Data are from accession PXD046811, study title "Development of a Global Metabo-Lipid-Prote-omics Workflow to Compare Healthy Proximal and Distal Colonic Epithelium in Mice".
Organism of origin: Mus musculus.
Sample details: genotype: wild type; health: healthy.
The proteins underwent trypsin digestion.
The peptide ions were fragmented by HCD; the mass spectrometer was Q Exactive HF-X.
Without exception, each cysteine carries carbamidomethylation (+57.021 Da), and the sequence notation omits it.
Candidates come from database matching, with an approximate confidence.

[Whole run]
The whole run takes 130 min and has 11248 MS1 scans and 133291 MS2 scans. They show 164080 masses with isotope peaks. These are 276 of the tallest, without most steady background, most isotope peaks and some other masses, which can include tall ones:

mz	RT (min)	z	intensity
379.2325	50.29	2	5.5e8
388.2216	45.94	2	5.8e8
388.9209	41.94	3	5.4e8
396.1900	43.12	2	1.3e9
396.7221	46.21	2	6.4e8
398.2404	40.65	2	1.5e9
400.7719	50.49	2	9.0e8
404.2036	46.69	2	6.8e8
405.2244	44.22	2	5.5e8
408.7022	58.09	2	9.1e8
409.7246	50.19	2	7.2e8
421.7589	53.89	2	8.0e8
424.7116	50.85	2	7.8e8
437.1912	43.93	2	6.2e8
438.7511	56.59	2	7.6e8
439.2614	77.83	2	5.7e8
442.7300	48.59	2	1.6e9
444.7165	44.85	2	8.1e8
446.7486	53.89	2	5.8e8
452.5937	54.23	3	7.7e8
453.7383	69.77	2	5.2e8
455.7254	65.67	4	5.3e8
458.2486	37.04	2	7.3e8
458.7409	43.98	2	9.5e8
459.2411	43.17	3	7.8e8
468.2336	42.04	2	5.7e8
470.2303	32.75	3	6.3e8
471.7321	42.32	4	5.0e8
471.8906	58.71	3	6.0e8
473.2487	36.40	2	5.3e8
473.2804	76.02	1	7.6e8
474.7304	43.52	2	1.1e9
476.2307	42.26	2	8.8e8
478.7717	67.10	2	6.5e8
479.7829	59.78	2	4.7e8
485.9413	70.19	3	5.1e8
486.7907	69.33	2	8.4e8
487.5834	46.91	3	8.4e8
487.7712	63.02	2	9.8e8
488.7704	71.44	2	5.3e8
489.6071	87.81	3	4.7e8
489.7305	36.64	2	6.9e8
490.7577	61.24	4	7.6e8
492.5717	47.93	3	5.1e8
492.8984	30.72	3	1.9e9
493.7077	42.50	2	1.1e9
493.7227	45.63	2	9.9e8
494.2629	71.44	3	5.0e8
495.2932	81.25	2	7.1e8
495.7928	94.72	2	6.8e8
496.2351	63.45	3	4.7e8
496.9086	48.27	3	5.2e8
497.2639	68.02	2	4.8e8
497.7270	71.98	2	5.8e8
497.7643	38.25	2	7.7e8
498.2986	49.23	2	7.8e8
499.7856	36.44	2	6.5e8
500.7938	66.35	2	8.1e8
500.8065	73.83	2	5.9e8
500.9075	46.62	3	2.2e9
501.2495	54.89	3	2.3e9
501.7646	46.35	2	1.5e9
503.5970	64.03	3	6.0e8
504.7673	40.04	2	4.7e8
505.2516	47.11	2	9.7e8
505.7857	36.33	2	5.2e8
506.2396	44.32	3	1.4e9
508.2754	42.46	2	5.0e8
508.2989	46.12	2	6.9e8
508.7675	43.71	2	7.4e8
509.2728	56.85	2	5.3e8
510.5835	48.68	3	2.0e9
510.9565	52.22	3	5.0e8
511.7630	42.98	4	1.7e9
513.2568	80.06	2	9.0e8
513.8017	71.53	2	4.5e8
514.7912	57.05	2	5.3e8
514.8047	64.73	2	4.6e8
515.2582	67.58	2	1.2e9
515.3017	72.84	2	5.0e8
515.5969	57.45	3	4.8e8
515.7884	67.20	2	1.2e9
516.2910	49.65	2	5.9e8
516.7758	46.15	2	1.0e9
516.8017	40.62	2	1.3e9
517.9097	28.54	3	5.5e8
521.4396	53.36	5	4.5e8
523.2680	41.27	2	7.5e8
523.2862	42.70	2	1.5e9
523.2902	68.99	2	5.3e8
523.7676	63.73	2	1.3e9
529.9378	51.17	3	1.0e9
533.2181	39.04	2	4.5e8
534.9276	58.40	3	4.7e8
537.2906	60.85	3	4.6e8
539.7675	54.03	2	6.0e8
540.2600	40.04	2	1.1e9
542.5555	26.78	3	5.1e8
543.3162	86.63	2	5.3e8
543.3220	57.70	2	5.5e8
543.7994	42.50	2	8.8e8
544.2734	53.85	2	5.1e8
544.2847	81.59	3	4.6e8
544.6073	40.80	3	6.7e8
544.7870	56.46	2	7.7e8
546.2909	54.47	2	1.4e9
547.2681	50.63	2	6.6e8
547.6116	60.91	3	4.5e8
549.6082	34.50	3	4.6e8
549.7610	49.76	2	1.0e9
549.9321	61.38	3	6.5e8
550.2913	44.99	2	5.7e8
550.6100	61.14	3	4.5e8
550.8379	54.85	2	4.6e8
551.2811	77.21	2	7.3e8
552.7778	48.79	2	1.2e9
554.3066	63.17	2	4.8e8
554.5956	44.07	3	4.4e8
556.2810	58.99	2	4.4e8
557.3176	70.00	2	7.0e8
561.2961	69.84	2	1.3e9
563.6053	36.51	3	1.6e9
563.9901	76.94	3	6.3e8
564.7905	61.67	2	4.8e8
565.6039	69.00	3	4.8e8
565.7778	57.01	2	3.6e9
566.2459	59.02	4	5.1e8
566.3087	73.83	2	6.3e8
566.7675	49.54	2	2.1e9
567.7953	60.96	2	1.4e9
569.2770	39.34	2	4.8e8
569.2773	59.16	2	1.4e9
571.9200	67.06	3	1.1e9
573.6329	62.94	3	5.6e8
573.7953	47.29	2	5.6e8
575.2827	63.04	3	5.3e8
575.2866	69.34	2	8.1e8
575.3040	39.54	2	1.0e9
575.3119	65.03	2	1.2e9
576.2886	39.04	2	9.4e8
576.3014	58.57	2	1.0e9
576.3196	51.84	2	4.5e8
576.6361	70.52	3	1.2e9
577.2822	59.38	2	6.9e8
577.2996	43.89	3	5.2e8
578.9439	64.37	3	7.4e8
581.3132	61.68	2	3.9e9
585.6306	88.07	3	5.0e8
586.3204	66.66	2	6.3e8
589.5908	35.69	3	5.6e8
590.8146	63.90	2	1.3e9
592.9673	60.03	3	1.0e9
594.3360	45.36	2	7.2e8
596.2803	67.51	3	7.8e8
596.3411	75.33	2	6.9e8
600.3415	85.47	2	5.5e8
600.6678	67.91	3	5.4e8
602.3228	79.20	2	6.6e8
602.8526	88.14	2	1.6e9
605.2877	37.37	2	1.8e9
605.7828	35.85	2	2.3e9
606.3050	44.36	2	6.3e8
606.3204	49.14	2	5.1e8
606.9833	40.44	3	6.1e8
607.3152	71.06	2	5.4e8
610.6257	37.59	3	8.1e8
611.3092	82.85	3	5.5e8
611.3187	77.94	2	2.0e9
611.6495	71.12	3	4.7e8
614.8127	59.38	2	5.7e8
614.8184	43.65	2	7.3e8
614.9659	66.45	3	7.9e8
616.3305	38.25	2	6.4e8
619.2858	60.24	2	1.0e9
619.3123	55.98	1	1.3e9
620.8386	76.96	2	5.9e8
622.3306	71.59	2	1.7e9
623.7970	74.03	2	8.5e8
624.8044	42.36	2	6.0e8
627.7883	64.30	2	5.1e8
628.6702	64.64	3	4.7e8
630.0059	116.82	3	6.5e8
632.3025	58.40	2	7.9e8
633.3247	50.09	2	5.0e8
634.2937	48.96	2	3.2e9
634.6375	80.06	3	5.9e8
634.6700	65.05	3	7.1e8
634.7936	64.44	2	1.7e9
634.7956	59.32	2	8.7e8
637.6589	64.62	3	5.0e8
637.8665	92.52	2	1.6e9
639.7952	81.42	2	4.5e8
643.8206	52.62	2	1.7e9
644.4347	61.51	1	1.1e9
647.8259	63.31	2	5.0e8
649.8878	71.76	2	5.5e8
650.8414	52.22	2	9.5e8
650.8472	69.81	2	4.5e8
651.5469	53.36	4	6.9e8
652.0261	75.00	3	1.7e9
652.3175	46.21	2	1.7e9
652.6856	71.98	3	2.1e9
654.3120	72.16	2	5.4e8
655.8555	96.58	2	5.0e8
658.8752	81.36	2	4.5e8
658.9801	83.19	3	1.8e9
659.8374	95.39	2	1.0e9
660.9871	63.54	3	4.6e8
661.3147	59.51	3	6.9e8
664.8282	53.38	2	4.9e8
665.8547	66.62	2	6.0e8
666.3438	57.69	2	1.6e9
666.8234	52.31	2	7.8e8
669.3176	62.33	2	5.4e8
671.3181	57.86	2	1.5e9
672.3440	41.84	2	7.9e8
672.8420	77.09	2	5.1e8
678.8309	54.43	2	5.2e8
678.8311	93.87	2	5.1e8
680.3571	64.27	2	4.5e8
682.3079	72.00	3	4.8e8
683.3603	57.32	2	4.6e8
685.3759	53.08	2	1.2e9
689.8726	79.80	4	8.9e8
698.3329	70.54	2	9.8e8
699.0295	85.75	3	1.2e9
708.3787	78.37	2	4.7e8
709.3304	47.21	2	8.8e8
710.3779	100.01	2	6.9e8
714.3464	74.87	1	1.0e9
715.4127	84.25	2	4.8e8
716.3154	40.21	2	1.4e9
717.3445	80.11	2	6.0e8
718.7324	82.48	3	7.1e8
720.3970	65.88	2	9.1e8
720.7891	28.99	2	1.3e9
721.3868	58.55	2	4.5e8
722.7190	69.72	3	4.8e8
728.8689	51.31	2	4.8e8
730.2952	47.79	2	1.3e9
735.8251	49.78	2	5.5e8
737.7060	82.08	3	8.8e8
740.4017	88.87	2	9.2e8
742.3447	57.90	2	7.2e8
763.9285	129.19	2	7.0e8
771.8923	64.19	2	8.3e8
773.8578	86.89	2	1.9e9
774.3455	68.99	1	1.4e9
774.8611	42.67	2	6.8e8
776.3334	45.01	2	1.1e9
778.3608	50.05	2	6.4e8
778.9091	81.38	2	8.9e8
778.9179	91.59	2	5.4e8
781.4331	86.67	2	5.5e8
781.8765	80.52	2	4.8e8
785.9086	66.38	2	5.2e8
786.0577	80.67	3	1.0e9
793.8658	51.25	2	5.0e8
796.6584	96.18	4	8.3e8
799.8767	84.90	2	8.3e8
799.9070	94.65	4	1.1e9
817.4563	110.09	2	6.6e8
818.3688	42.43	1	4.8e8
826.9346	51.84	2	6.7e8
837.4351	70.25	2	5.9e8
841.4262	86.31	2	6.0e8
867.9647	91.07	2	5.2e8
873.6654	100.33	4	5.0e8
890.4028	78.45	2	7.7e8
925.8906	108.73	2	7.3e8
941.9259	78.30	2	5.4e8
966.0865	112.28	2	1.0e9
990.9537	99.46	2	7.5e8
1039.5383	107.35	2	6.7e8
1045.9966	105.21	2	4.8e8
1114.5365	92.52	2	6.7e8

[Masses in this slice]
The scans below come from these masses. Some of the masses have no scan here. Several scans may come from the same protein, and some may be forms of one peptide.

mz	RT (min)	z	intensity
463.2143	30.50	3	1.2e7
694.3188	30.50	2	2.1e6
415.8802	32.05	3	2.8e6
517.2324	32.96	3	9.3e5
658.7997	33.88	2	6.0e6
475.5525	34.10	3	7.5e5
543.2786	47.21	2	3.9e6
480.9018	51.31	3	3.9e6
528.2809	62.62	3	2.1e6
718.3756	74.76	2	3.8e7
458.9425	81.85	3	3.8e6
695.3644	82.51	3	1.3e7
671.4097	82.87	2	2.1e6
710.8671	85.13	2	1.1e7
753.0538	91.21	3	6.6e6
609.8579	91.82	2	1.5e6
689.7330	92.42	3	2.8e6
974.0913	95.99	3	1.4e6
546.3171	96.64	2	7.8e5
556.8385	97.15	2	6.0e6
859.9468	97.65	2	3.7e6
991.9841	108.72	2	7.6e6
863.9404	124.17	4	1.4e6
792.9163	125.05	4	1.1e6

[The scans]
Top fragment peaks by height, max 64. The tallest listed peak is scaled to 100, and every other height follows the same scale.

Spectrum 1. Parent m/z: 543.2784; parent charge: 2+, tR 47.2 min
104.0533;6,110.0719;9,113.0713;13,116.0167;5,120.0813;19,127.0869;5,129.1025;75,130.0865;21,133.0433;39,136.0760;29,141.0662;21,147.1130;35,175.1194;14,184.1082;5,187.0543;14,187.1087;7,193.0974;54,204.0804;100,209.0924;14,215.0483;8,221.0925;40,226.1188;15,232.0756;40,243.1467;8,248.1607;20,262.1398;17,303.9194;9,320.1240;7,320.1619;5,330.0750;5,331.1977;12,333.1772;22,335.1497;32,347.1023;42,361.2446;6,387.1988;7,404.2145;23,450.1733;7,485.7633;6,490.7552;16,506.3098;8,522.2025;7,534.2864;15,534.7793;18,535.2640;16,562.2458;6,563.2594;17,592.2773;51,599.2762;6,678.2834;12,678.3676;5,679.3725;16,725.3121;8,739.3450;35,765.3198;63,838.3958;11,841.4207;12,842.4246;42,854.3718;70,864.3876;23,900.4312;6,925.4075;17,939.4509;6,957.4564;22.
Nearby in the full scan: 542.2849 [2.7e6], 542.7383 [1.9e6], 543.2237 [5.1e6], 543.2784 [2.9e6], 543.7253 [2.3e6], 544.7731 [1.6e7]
Peptide matches:
* KGMNMYLTK	90%
From: Puromycin-sensitive aminopeptidase (Npepps, Q11011)
Interpreted peaks:
y1-H2O 129.10
y1 147.11
Imm-Y 136.08
y8 957.46
y1-NH3 130.09
y2 248.16
b7 838.40
b6 725.31
b5 562.25
b8 939.45
y3 361.24
y7 900.43
Imm-M 104.05
Probably mixed in: GYVSDIDCR/2 at m/z 542.74, with y1 175.12, b2 221.09, b3 320.16, y2 335.15, y3 450.17, y4 563.26, y5 678.28, y6 765.32, y7 864.39

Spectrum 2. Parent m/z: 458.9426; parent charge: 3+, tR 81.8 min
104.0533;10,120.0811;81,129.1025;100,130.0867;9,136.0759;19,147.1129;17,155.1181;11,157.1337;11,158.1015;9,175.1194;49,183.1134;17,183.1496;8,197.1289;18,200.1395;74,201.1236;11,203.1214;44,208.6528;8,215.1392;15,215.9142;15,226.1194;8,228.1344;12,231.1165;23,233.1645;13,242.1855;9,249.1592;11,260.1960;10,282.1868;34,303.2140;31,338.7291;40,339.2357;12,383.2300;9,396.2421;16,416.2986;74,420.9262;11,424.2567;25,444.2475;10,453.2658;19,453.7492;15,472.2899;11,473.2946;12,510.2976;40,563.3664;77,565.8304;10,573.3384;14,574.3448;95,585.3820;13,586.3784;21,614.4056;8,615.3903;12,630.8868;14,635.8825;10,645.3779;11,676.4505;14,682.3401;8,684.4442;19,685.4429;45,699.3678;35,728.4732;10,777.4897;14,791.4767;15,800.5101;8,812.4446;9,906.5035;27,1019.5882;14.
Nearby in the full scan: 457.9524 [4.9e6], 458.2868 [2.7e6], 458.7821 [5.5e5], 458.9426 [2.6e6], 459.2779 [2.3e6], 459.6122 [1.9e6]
Peptide matches:
* NLKLDDLFLKR	99%
From: Leucine-rich PPR motif-containing protein, mitochondrial (Lrpprc, Q6PB66)
Interpreted peaks:
y9++ 574.34
Imm-F 120.08
y4 563.37
y3 416.30
a2 200.14
y1 175.12
y8++ 510.30
y5++ 338.73
b6 699.37
y4++ 282.19
y2 303.21
y7 906.50
parent-NH3+++ 453.27
y6++ 396.24
y6 791.48
y8 1019.59
y5 676.45
y10++ 630.89
b2 228.13
y10+++ 420.93
y9-NH3++ 565.83
b7 812.44
internal-LK 242.19
y9+++ 383.23
y3++ 208.65
b6-NH3 682.34

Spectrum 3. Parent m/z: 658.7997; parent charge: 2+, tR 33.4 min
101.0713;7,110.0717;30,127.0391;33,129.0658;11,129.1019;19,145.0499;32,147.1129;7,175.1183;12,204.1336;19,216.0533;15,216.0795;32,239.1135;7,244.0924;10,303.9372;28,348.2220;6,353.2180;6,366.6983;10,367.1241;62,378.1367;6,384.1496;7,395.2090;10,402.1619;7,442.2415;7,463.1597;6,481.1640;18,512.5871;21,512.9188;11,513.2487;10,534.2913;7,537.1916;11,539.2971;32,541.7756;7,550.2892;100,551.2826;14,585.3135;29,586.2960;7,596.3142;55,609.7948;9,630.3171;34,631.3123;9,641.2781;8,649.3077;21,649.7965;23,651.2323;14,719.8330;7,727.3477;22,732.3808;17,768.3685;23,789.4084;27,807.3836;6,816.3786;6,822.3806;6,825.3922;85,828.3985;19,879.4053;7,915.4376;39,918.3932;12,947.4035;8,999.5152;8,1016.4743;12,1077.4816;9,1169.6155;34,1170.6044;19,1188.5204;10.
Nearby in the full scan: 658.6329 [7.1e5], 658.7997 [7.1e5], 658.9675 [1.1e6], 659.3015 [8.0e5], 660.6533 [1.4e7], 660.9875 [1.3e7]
Peptide matches:
* GADGTSTMGPP(+15.99)GPR	90%
* GADGTSTMGPPGP(+15.99)R	5%
These differ only in where the modification sits.
From: Collagen alpha-1(XV) chain (Col15a1, O35206)
Interpreted peaks for the first candidate:
y6 596.31
y9 915.44
y5 539.30
parent-H2O++ 649.80
y7 727.35
y8 828.40
y1 175.12
y10 1016.47
b2 129.07
y12 1188.52
b3 244.09
b5 402.16
a2 101.07
b5-H2O 384.15
y4 442.24

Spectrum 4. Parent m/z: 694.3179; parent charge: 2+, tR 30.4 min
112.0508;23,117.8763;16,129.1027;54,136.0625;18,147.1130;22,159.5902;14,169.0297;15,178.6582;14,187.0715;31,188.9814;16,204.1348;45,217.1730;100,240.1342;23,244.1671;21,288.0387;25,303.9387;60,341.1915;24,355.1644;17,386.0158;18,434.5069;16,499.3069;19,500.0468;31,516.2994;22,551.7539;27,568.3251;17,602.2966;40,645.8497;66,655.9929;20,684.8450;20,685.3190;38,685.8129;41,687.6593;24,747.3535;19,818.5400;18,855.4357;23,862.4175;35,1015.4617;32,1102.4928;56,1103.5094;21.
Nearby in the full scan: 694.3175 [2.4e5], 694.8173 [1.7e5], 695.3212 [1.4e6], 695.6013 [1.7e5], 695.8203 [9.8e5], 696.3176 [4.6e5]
Peptide matches:
* EGVSCEASNIHGK	99%
From: Basal cell adhesion molecule (Bcam, Q9R069)
Interpreted peaks:
y10 1102.49
y1-H2O 129.10
y2 204.13
parent-NH3++ 685.81
parent-H2O++ 685.32
y9 1015.46
b2 187.07
y10++ 551.75
y3 341.19
y8 855.44
y1 147.11
b4-H2O 355.16
y5 568.33

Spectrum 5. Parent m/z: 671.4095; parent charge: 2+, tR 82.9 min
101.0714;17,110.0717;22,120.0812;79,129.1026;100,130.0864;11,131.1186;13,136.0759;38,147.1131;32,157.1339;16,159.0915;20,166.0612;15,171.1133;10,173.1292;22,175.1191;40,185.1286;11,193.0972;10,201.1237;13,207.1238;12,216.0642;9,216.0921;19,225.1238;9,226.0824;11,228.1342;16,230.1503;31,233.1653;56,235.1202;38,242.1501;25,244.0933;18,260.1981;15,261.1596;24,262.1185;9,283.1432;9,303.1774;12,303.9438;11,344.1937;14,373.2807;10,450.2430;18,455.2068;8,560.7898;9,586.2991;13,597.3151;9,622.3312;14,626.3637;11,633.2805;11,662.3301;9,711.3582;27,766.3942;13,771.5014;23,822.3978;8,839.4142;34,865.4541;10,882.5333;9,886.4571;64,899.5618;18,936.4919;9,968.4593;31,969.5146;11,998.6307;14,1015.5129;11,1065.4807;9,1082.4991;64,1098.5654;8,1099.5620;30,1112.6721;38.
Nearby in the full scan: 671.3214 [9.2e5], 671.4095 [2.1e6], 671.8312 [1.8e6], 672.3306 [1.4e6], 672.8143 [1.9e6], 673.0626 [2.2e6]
Peptide matches:
* TKNVQGIIDILK	99%
From: Leucine-rich PPR motif-containing protein, mitochondrial (Lrpprc, Q6PB66)
Interpreted peaks:
y1-H2O 129.10
y10 1112.67
y1 147.11
b2 230.15
y7 771.50
y8 899.56
Imm-Q 101.07
y2 260.20
b3 344.19
y9 998.63
y1-NH3 130.09
y3 373.28
y8-NH3 882.53

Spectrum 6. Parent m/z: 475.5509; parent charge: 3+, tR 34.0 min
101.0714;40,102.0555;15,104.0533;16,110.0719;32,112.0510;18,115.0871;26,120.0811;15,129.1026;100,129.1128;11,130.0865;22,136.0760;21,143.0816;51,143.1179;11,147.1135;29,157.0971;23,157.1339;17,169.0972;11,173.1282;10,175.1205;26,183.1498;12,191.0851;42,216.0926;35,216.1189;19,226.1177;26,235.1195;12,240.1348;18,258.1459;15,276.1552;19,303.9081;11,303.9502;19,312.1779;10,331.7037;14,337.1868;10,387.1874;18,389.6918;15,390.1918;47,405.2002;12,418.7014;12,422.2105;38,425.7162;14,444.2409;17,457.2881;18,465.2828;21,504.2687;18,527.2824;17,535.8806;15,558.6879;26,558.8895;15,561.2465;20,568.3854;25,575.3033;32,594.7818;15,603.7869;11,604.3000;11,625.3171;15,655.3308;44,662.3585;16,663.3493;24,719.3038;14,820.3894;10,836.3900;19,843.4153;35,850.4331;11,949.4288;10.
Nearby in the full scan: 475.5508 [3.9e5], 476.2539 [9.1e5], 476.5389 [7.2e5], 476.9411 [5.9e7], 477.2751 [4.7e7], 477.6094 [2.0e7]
Peptide matches:
* SMEKENMAVEEK	99%
From: Coiled-coil domain-containing protein 9 (Ccdc9, Q8VC31)
Interpreted peaks:
y1-H2O 129.10
a2 191.09
y5 575.30
y1 147.11
y1-NH3 130.09
y2 276.16
y4 504.27
y3-H2O 387.19
Imm-M 104.05
y2-H2O 258.15
y10-H2O++ 594.78
Imm-E 102.06
b6 719.30
y3 405.20
y10++ 603.79
y7 820.39
y8 949.43

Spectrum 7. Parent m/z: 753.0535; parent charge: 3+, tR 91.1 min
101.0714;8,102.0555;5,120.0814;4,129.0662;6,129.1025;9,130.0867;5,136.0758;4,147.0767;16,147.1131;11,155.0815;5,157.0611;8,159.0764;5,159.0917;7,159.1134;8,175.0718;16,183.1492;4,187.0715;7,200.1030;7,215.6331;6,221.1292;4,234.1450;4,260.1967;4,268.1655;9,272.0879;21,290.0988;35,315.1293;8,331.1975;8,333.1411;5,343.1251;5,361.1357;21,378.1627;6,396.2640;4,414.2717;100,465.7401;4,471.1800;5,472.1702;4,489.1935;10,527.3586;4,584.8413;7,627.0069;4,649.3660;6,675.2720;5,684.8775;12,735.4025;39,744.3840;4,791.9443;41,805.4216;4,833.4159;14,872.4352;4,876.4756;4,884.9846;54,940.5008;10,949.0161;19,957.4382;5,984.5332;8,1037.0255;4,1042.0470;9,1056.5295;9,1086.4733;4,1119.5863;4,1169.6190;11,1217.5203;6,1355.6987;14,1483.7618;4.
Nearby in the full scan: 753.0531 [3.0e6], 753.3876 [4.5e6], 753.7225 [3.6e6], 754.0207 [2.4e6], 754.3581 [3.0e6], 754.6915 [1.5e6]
Peptide matches:
* SSDAQWLTAEERDQLIPGLK	99%
From: Pterin-4-alpha-carbinolamine dehydratase 2 (Pcbd2, Q9CZL5)
Interpreted peaks:
y4 414.27
y15++ 884.98
y14++ 791.94
y13++ 735.40
b3 290.10
b3-H2O 272.09
b4 361.14
y16++ 949.02
b2 175.07
a2 147.08
y12++ 684.88
y1 147.11
b5 489.19
y16-NH3++ 940.50
internal-IPG 268.17
y1-H2O 129.10
y18++ 1042.05
b2-H2O 157.06
y3++ 159.11
Imm-Q 101.07
internal-DAQ 315.13
y17++ 984.53
internal-DA 187.07
internal-AQ 200.10
y10++ 584.84
Imm-W 159.09
y11++ 649.37
a4 333.14
internal-PG 155.08
Imm-E 102.06
b4-H2O 343.13
b6 675.27
y1-NH3 130.09
b5-H2O 471.18
internal-DA-CO 159.08
y4-H2O 396.26
y15-NH3++ 876.48
b5-NH3 472.17
y5 527.36
y2 260.20

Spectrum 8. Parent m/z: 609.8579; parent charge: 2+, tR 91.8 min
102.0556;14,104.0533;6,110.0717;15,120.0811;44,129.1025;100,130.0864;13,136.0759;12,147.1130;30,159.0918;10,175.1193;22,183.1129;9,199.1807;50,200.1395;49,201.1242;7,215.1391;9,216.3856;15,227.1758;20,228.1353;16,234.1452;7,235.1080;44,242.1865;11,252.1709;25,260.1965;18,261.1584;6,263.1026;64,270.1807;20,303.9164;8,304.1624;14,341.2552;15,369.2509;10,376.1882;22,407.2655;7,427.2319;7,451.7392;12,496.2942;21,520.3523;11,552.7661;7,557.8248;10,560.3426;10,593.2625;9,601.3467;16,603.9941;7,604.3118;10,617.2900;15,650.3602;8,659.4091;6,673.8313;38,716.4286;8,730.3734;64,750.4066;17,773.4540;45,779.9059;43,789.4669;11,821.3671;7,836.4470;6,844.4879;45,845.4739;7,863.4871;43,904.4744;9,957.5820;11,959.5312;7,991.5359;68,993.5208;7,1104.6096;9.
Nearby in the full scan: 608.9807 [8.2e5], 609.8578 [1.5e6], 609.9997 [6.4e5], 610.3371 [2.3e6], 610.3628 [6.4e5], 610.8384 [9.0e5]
Compared with scan 2, the neutral mass is about 156.10 Da lighter. The peaks in common include scan 2's b2. Shifted by that mass: scan 2's y2 to 147.11 (y1 here), y3 to 260.20 (y2 here), y4 to 407.27 (y3 here), y5 to 520.35 (y4 here), y7 to 750.41 (y6 here).
Peptide matches:
* NLKLDDLFLK	99%
From: Leucine-rich PPR motif-containing protein, mitochondrial (Lrpprc, Q6PB66)
Interpreted peaks:
y1-H2O 129.10
a2 200.14
Imm-F 120.08
y7 863.49
y1 147.11
y8++ 496.29
y2 260.20
y6 750.41
b2 228.14
parent-NH3++ 601.35
y1-NH3 130.09
y2-H2O 242.19
y4 520.35
y7-H2O 845.47
b8 959.53
y3 407.27
Probably mixed in: DFLAGGVAAAISK/2 at m/z 610.34, with y2 234.15, b2 263.10, b3 376.19, y6 560.34, y7 659.41, y8 716.43, y9 773.45, y10 844.49

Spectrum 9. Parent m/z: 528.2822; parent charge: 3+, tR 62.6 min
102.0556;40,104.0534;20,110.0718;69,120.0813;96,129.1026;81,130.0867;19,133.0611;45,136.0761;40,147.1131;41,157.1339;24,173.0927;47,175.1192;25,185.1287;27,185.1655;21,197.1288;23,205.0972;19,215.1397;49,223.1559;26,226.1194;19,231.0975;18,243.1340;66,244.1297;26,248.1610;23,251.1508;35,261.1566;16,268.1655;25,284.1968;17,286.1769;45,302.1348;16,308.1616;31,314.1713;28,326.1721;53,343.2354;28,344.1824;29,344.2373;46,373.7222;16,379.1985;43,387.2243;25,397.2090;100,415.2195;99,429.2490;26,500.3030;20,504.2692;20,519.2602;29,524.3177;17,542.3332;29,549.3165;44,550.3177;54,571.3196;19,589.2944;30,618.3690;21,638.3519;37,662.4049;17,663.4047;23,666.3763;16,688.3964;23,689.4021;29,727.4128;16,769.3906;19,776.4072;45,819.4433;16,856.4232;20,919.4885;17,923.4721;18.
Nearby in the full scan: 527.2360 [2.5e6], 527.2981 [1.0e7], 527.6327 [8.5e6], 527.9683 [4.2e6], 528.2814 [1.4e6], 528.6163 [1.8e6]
Peptide matches:
* GKTAAIANSMNYLTK	99%
From: UDP-glucose:glycoprotein glucosyltransferase 1 (Uggt1, Q6P5E4)
Interpreted peaks:
y1-H2O 129.10
y1 147.11
Imm-Y 136.08
y5 638.35
b6 542.33
y3-H2O 343.24
b5 429.25
y2 248.16
Imm-M 104.05
y7 856.42
y6 769.39
y1-NH3 130.09
b8 727.41

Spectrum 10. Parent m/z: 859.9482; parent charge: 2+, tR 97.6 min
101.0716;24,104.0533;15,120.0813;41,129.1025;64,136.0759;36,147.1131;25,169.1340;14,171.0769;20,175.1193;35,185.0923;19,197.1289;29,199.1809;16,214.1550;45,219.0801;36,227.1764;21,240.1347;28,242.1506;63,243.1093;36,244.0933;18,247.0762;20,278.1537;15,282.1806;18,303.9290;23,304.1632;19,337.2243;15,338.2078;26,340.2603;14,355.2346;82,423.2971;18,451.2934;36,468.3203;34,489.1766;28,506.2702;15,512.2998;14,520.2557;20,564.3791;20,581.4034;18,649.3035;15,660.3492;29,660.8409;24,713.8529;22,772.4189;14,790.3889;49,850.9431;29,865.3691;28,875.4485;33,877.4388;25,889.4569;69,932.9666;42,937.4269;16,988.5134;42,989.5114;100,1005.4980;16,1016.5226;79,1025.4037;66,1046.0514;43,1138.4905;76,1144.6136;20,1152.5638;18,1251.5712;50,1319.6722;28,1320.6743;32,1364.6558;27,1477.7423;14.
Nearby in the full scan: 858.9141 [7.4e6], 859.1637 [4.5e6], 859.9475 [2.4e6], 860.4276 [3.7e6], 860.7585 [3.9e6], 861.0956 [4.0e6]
Peptide matches:
* QLLLLLCSEENMQK	98%
From: Leucine-rich PPR motif-containing protein, mitochondrial (Lrpprc, Q6PB66)
Interpreted peaks:
b3 355.23
y9 1138.49
y8 1025.40
y1-H2O 129.10
b2 242.15
y10 1251.57
a2 214.16
b4-NH3 451.29
b4 468.32
parent-H2O++ 850.94
y7 865.37
y11 1364.66
b3-NH3 338.21
y1 147.11
a1 101.07
b5-NH3 564.38
y4 520.26
b5 581.40
y5 649.30
Imm-M 104.05
b3-H2O 337.22
internal-LLL 340.26
y12 1477.74
Probably mixed in: KFVHLLDQSDQDFQEELDLMK/3 at m/z 860.08, with y2 278.15, b4 512.30, y7 877.44, y8 1005.50, y9 1152.56

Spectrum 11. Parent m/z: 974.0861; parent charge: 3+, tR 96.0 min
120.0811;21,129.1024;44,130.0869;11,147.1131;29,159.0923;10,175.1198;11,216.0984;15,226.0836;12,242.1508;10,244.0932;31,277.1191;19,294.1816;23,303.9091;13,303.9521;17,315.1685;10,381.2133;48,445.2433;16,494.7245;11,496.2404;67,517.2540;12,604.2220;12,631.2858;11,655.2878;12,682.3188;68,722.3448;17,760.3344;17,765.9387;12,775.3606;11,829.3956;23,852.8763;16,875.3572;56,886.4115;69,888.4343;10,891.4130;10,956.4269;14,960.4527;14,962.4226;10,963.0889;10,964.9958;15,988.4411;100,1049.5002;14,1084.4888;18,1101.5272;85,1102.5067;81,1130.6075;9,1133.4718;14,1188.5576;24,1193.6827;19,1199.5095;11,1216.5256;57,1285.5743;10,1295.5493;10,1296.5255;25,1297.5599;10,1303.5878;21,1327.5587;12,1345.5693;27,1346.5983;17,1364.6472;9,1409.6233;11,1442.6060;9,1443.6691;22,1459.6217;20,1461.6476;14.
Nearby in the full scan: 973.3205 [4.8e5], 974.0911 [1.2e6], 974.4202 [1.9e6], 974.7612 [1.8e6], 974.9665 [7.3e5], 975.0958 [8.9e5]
Peptide matches:
* KADMANEDLLSDGTNENESGFWDSFK	90%
From: UDP-glucose:glycoprotein glucosyltransferase 1 (Uggt1, Q6P5E4)
Interpreted peaks:
b9 988.44
b10 1101.53
y7 886.41
y5 682.32
y4 496.24
y10 1216.53
b8 875.36
y3 381.21
y1-H2O 129.10
internal-NE 244.09
y1 147.11
y11 1345.57
b11 1188.56
y6 829.40
y2 294.18
b12 1303.59
Imm-F 120.08
y12 1459.62
b10-NH3 1084.49
b7 760.33
b16++ 852.88
internal-TN 216.10
b14 1461.65
y8-NH3 956.43
a9 960.45
internal-NE-H2O 226.08
y11-H2O 1327.56
y10-NH3 1199.51
b6 631.29
y1-NH3 130.09
b9++ 494.72
Imm-W 159.09
b3 315.17
b12-H2O 1285.57

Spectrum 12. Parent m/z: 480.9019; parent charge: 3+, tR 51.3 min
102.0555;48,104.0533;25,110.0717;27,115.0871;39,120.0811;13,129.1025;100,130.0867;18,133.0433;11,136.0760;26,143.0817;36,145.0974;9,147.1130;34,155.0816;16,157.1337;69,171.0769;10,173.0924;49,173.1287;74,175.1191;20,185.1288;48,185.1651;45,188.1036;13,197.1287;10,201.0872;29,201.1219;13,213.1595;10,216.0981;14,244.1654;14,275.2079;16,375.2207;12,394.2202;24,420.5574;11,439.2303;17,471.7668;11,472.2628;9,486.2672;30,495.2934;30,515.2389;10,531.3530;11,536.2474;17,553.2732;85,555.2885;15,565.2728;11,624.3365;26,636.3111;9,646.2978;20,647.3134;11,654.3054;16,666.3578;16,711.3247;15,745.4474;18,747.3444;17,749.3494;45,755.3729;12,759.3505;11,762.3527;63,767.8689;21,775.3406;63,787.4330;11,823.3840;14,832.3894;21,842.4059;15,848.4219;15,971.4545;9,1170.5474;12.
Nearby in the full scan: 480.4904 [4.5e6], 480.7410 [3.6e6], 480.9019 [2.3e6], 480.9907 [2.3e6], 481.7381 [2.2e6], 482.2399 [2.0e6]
Peptide matches:
* SRLECEINTYR	99%
From: Keratin, type I cuticular Ha3-I (Krt33a, Q8K0Y2) (or a close relative), a common contaminant
Interpreted peaks:
y4 553.27
b6 775.34
Imm-E 102.06
b4 486.27
Imm-Y 136.08
b5 646.30
y1 175.12
a6 747.34
y4-NH3 536.25
y3 439.23
y5 666.36
Imm-C(cam) 133.04

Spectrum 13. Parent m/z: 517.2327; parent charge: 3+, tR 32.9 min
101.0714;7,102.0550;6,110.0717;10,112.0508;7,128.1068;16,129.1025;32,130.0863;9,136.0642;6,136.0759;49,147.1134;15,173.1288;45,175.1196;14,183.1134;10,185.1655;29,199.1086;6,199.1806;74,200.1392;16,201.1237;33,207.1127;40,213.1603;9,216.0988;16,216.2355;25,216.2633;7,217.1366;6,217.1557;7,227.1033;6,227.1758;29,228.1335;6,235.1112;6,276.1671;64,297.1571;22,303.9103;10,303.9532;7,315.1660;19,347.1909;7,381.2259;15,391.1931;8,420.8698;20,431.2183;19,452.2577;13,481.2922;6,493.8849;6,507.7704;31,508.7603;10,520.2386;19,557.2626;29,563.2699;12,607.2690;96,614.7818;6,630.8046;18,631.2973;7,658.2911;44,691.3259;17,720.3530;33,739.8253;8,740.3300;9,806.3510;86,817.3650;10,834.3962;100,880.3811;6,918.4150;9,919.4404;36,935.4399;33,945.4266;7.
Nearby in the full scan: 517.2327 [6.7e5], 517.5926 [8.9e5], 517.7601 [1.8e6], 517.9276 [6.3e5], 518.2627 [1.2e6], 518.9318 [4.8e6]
Peptide matches:
* AYSDHDNRWETR	99%
From: Coiled-coil domain-containing protein 9 (Ccdc9, Q8VC31)
Interpreted peaks:
y2 276.17
Imm-Y 136.08
y10++ 658.29
a2 207.11
y8++ 557.26
y6++ 431.22
y1 175.12
Imm-H 110.07
y11++ isotope 740.33
y11++ 739.83
b2 235.11
y9++ 614.78
Imm-E 102.06
Probably mixed in: VTNLSEDTR/2 at m/z 517.76, with b2 201.12, b3 315.17, y3 391.19, y4 520.24, y5 607.27, y6 720.35, y7 834.40, y8 935.44

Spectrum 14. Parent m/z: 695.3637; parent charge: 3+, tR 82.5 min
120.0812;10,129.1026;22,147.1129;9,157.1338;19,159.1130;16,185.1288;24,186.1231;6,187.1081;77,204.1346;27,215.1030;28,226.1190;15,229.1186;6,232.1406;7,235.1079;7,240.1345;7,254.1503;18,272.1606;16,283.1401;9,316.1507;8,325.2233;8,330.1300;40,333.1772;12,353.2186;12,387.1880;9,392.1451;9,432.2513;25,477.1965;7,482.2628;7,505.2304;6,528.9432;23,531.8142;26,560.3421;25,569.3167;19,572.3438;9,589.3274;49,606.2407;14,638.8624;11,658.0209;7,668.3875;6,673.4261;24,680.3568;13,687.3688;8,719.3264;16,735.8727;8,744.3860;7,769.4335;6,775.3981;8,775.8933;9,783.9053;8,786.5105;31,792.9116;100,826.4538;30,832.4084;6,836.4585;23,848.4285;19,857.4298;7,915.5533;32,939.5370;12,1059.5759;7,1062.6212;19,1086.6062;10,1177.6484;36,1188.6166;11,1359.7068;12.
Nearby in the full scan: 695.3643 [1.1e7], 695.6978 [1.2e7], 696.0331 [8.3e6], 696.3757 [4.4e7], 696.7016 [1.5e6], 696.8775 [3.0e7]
Peptide matches:
* LASVEPQGSEFLGTVHSLGR	99%
From: Basal cell adhesion molecule (Bcam, Q9R069)
Interpreted peaks:
y15++ 792.91
y8 826.45
b2 185.13
a2 157.13
y5 569.32
y16-H2O++ 848.43
b3-H2O 254.15
b3 272.16
y13++ 680.36
b4-H2O 353.22
y9 939.54
y13 1359.71
Imm-F 120.08
y10 1086.61
internal-PQG 283.14
internal-ASVE 387.19
y15-H2O++ 783.91
y14-NH3++ 735.87
internal-SVE 316.15
y14++ 744.39
y2 232.14
b5-H2O 482.26
y16++ 857.43
y6 668.39
y7 769.43

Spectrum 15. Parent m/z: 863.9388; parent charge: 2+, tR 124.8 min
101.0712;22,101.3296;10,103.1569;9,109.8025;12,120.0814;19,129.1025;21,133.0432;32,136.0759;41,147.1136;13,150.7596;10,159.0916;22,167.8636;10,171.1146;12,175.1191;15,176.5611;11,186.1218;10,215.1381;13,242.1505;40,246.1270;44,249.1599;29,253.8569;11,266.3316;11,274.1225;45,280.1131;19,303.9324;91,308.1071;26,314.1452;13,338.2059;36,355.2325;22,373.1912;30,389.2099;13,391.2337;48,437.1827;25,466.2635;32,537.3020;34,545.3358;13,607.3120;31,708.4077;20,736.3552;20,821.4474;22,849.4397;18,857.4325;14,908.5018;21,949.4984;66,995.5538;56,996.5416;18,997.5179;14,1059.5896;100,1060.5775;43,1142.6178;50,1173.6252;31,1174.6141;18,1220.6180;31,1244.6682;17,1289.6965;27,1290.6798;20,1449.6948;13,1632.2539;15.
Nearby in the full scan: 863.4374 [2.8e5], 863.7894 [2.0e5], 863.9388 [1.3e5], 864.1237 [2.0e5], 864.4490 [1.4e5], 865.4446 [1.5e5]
Peptide matches:
* LYCFFSSLYSALVR selected as M+1	99%
From: 18S rRNA (guanine-N(7))-methyltransferase (Bud23, Q9CY21)
Interpreted peaks:
y9 995.55
y10 1142.62
Imm-Y 136.08
Imm-C(cam) 133.04
a2 249.16
y11 1289.70
b3 437.18
y8 908.50
y6 708.41
Imm-F 120.08
y1 175.12
y12 1449.69
y5 545.34

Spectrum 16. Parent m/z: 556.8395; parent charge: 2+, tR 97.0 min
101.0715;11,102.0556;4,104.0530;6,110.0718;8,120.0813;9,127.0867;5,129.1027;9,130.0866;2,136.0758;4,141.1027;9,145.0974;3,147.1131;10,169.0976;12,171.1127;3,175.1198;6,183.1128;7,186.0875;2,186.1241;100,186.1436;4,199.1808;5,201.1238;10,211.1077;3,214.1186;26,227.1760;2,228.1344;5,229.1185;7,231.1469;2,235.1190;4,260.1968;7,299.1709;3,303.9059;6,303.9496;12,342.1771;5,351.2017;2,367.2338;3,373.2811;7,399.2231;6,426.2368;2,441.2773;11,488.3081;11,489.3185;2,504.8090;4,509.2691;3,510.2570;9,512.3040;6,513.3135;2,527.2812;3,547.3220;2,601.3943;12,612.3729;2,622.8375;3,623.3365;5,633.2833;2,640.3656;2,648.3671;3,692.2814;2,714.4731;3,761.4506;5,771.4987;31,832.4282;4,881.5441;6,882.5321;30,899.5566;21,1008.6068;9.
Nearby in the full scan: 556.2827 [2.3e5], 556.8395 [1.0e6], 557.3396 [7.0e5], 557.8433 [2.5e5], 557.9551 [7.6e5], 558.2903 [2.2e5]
Relative to scan 5, this peptide measures about 229.14 Da lighter. Recurring here: that scan's y1, y2, y3, y7 and y8.
Peptide matches:
* NVQGIIDILK	99%
From: Leucine-rich PPR motif-containing protein, mitochondrial (Lrpprc, Q6PB66)
Interpreted peaks:
a2 186.12
y7 771.50
y8-NH3 882.53
b2 214.12
y8 899.56
y5 601.39
Imm-Q 101.07
y8-H2O++ 441.28
y4 488.31
y1 147.11
internal-ID-CO 201.12
y1-H2O 129.10
y3 373.28
internal-ID 229.12
y2 260.20
y8-H2O 881.54
internal-GIID 399.22
internal-VQ 228.13
b3 342.18
internal-II-CO 199.18
y6 714.47
internal-QGI 299.17
internal-GI 171.11
internal-II 227.18
y1-NH3 130.09
internal-QG 186.09

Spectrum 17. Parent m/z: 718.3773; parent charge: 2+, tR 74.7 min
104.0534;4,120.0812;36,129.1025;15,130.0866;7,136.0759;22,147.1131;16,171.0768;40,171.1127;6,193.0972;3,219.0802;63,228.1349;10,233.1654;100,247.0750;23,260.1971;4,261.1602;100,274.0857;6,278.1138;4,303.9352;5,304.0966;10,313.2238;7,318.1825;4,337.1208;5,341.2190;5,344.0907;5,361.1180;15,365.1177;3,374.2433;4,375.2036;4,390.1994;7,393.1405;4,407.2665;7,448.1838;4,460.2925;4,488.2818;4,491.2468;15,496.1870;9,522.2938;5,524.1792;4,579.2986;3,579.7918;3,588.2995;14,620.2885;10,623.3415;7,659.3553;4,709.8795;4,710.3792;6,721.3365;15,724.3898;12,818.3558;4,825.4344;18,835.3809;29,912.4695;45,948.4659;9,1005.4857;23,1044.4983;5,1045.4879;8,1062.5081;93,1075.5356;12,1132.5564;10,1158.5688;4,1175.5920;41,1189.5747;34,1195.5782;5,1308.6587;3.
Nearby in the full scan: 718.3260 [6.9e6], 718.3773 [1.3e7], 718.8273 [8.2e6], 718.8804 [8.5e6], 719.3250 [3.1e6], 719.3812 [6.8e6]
Peptide matches:
* LFIGGLNTETNEK	99%
From: RNA-binding motif protein, X chromosome (Rbmx, Q9WV02) (or a close relative)
Interpreted peaks:
b2 261.16
a2 233.17
y10 1062.51
y11 1175.59
Imm-F 120.08
y7 835.38
y9 1005.49
y1 147.11
y6 721.34
y1-H2O 129.10
y4 491.25
y11++ 588.30
internal-LN 228.13
y5 620.29
y8 948.47
y10-NH3 1045.49
y3 390.20
y1-NH3 130.09
internal-IG 171.11
y10-H2O 1044.50
internal-IGGL 341.22
y11-NH3 1158.57
internal-FIGG 375.20
b3 374.24
y7-NH3 818.36
internal-FIG 318.18
y11-NH3++ 579.79
y11-H2O++ 579.30
Probably mixed in: DMGGYSTTTDFIK/2 at m/z 718.32, with b2 247.08, y2 260.20, b3 304.10, b4 361.12, y3 407.27, y4 522.29, b5 524.18, y5 623.34, y6 724.39, y7 825.43, y8 912.47, y9 1075.54, y10 1132.56, y11 1189.57

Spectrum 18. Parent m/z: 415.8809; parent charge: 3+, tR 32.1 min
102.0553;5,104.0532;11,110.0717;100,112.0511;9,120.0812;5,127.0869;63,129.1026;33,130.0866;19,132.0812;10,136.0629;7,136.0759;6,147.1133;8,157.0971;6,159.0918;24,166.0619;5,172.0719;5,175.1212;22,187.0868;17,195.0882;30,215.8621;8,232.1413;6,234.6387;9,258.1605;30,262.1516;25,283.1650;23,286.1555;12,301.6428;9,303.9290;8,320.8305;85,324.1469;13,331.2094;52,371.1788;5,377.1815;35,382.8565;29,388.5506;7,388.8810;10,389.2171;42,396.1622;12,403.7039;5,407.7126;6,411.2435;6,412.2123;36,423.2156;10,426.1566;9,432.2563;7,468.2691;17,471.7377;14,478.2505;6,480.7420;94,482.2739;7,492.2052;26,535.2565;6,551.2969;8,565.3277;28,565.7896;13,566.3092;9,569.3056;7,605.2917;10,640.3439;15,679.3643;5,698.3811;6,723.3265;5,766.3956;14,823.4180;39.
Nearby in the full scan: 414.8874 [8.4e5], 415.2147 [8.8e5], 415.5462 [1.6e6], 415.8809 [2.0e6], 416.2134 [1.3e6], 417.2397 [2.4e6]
Peptide matches:
* VWHGSNPHGVR	99%
From: Collagen alpha-1(XV) chain (Col15a1, O35206)
Interpreted peaks:
Imm-H 110.07
y9++ 480.74
y9+++ 320.83
y3 331.21
y8 823.42
y8++ 412.21
internal-GV-CO 129.10
a2 258.16
internal-HG 195.09
y10+++ 382.86
Imm-W 159.09
y5++ 283.17
y1 175.12
y4 468.27
y9-H2O++ 471.74
y7 766.40
internal-WH 324.15
internal-HGSN 396.16
b2 286.16
b3 423.22
y4++ 234.64
internal-GV 157.10
y8-NH3++ 403.70
y6 679.36

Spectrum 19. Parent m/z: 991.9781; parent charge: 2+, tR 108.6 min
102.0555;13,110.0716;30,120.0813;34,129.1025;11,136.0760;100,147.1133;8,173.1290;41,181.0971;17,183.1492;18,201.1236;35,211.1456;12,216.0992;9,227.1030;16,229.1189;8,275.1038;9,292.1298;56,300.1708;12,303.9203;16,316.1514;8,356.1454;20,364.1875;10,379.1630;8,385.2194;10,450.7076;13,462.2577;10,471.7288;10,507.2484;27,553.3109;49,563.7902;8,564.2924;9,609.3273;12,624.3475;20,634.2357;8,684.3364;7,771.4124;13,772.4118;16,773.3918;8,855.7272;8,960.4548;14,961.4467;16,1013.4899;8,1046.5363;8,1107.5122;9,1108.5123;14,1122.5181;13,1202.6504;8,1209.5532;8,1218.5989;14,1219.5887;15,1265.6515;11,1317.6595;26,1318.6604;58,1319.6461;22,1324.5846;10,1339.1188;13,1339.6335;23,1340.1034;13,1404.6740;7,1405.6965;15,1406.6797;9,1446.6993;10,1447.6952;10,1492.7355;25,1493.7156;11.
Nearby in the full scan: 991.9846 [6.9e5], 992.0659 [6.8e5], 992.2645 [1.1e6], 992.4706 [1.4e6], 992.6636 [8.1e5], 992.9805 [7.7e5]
Peptide matches:
* SIYQSSPLFGMYFSVEK	90%
From: Mitochondrial amidoxime reducing component 2 (Mtarc2, Q922Q1)
Interpreted peaks:
Imm-Y 136.08
a2 173.13
b2 201.12
Imm-F 120.08
y11 1317.66
y8 960.45
Imm-E 102.06
y5 609.33
y1-H2O 129.10
y8-H2O++ 471.73
y4 462.26
b3 364.19
y9 1107.51
internal-SVE 316.15
y1 147.11
internal-YQS 379.16

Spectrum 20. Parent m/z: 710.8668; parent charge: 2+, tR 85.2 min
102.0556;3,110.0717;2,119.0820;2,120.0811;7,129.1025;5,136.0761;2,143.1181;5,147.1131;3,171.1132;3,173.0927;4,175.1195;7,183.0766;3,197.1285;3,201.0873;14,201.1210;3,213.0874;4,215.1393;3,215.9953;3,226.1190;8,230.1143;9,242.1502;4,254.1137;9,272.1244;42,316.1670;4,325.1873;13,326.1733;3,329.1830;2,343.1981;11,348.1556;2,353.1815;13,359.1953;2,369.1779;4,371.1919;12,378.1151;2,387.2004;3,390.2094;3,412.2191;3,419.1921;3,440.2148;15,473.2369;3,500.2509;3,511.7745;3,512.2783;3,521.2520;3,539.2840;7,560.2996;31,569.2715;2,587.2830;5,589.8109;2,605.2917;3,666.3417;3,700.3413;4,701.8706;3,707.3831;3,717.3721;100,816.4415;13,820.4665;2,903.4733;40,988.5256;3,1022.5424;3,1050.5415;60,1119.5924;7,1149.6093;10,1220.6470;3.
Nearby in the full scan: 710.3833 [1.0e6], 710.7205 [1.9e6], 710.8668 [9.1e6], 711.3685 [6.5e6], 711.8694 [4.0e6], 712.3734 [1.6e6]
Peptide matches:
* EAAVFSVPVMTNR	99%
From: Collagen alpha-1(XV) chain (Col15a1, O35206)
Interpreted peaks:
y6 717.37
y9 1050.54
b3 272.12
y8 903.47
b2 201.09
y7 816.44
b4-H2O 353.18
b4 371.19
a4 343.20
y10 1149.61
b3-H2O 254.11
Imm-F 120.08
y1 175.12
b6-H2O 587.28
internal-AV-CO 143.12
a2 173.09
y6-NH3 700.34
internal-AAV 242.15
y3 390.21
y4 521.25
y11 1220.65
internal-VP 197.13
b5-H2O 500.25
internal-AV 171.11
a1 102.06
b2-H2O 183.08
b6 605.29

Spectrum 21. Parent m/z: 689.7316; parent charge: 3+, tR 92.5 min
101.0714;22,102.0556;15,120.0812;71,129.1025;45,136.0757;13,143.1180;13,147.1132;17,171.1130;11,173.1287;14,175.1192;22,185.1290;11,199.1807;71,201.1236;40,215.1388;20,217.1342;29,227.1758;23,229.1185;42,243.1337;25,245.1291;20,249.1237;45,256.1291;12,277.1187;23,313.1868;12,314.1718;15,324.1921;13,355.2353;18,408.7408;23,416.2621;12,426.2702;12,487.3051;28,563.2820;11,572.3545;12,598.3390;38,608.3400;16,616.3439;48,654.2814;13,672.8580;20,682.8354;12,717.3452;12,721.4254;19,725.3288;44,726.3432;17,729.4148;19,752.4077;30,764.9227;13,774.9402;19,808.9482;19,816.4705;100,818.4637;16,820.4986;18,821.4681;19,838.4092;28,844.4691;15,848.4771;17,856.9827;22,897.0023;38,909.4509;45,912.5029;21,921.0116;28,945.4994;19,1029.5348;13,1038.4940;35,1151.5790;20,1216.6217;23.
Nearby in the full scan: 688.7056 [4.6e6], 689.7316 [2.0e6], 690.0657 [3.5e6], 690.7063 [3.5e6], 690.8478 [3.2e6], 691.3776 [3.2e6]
Peptide matches:
* LIQALALKGDVESIEAIQR	99%
From: Leucine-rich PPR motif-containing protein, mitochondrial (Lrpprc, Q6PB66)
Interpreted peaks:
y7 816.47
a2 199.18
y5 616.34
y5-H2O 598.34
y17++ 921.01
y4 487.31
b2 227.18
y11 1216.62
y16++ 856.98
Imm-Q 101.07
y1 175.12
y17-NH3++ 912.50
y12++ 672.86
y15++ 821.47
y8 945.50
b3 355.24
y16-NH3++ 848.48
internal-IEA 314.17
Imm-E 102.06
y14++ 764.92
b4 426.27
internal-IQA 313.19
y3 416.26

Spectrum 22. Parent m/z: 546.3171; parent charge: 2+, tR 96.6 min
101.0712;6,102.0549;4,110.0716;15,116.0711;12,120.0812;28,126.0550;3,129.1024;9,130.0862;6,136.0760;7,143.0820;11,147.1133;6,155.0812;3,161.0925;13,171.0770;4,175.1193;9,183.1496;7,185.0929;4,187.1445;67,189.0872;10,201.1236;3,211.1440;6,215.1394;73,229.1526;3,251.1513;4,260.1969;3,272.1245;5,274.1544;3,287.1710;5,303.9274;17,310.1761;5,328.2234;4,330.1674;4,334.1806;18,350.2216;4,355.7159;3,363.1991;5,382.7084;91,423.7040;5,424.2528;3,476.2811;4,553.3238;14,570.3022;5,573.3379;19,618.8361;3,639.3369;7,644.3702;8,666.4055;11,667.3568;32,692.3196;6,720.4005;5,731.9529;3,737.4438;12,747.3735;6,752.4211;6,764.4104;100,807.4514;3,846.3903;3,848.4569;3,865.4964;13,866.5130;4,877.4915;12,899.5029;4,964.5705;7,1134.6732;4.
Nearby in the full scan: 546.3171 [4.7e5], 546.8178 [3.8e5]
Peptide matches:
* TLIPPTFFR	99%
From: Collagen alpha-1(XV) chain (Col15a1, O35206)
Interpreted peaks:
y6 764.41
y6++ 382.71
b2 215.14
a2 187.14
y5 667.36
Imm-F 120.08
y5++ 334.18
y7 877.49
y1 175.12
internal-IP-CO 183.15
internal-IP 211.14
y4 570.30
b3 328.22
b8-H2O 899.50
Probably mixed in: STTTIGLVQALGAHLR/3 at m/z 546.65, with b2 189.09, y5 553.32, y6 666.41, y7 737.44, y8 865.50, y9 964.57, y11 1134.67

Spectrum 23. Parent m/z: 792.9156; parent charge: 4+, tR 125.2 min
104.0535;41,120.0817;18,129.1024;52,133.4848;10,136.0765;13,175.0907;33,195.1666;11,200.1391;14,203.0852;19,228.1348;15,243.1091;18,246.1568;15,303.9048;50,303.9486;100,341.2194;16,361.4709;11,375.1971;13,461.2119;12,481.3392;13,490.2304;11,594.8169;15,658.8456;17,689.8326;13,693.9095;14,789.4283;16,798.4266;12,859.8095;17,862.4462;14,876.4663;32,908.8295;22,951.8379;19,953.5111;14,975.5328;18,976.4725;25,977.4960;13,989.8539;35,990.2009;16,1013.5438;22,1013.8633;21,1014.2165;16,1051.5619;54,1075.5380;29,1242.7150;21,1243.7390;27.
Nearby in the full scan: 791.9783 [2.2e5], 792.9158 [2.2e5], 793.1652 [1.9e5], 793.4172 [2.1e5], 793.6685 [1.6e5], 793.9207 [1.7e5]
Peptide matches:
* MANQFALYKPVTDLFLQLVDSGKVDEAR	90%
From: Leucine-rich PPR motif-containing protein, mitochondrial (Lrpprc, Q6PB66)
Interpreted peaks:
y19++ 1051.56
Imm-M 104.05
a2 175.09
y10 1075.54
y9 976.47
y24+++ 908.83
b2 203.09
Imm-F 120.08
y23+++ 859.81
y12++ 658.85
internal-QLV 341.22
y11++ 594.82
y2 246.16
y17++ 953.51
Imm-Y 136.08
y3 375.20
y21+++ 798.43
y4 490.23

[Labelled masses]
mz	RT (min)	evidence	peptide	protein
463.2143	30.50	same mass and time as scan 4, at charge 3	EGVSCEASNIHGK	Bcam
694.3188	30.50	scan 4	EGVSCEASNIHGK	Bcam
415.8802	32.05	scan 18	VWHGSNPHGVR	Col15a1
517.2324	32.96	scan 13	AYSDHDNRWETR	Ccdc9
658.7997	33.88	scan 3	GADGTSTMGPP(+15.99)GPR (site uncertain)	Col15a1
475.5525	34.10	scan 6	SMEKENMAVEEK	Ccdc9
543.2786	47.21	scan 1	KGMNMYLTK	Npepps
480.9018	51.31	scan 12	SRLECEINTYR	Krt33a (or a close relative), a contaminant
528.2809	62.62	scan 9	GKTAAIANSMNYLTK	Uggt1
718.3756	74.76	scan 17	LFIGGLNTETNEK	Rbmx (or a close relative)
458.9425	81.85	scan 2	NLKLDDLFLKR	Lrpprc
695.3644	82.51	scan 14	LASVEPQGSEFLGTVHSLGR	Bcam
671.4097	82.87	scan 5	TKNVQGIIDILK	Lrpprc
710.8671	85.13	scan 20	EAAVFSVPVMTNR	Col15a1
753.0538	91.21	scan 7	SSDAQWLTAEERDQLIPGLK	Pcbd2
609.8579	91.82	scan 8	NLKLDDLFLK	Lrpprc
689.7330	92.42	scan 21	LIQALALKGDVESIEAIQR	Lrpprc
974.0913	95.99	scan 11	KADMANEDLLSDGTNENESGFWDSFK	Uggt1
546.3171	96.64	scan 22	TLIPPTFFR	Col15a1
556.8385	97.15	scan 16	NVQGIIDILK	Lrpprc
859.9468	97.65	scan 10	QLLLLLCSEENMQK	Lrpprc
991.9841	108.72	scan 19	SIYQSSPLFGMYFSVEK	Mtarc2
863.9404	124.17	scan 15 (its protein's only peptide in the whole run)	LYCFFSSLYSALVR selected as M+1	Bud23 (rests on one peptide)
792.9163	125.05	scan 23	MANQFALYKPVTDLFLQLVDSGKVDEAR	Lrpprc

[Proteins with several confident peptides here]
- Scans 2, 5, 8, 10, 16, 21 and 23: 7 peptides of Leucine-rich PPR motif-containing protein, mitochondrial (Lrpprc, Q6PB66). These scans cover residues 451-462, 683-696, 1144-1162, 1242-1269 and 1346-1356 of its 1392 residues.
- Scans 3, 18, 20 and 22: 4 peptides of Collagen alpha-1(XV) chain (Col15a1, O35206). These scans cover residues 81-89, 148-160, 764-777 and 1302-1312 of its 1367 residues.
- Scans 4 and 14: 2 peptides of Basal cell adhesion molecule (Bcam, Q9R069). These scans cover residues 72-91 and 512-524 of its 622 residues.
- Scans 6 and 13: 2 peptides of Coiled-coil domain-containing protein 9 (Ccdc9, Q8VC31). These scans cover residues 60-71 and 358-369 of its 543 residues.
- Scans 9 and 11: 2 peptides of UDP-glucose:glycoprotein glucosyltransferase 1 (Uggt1, Q6P5E4). These scans cover residues 730-744 and 1212-1237 of its 1551 residues.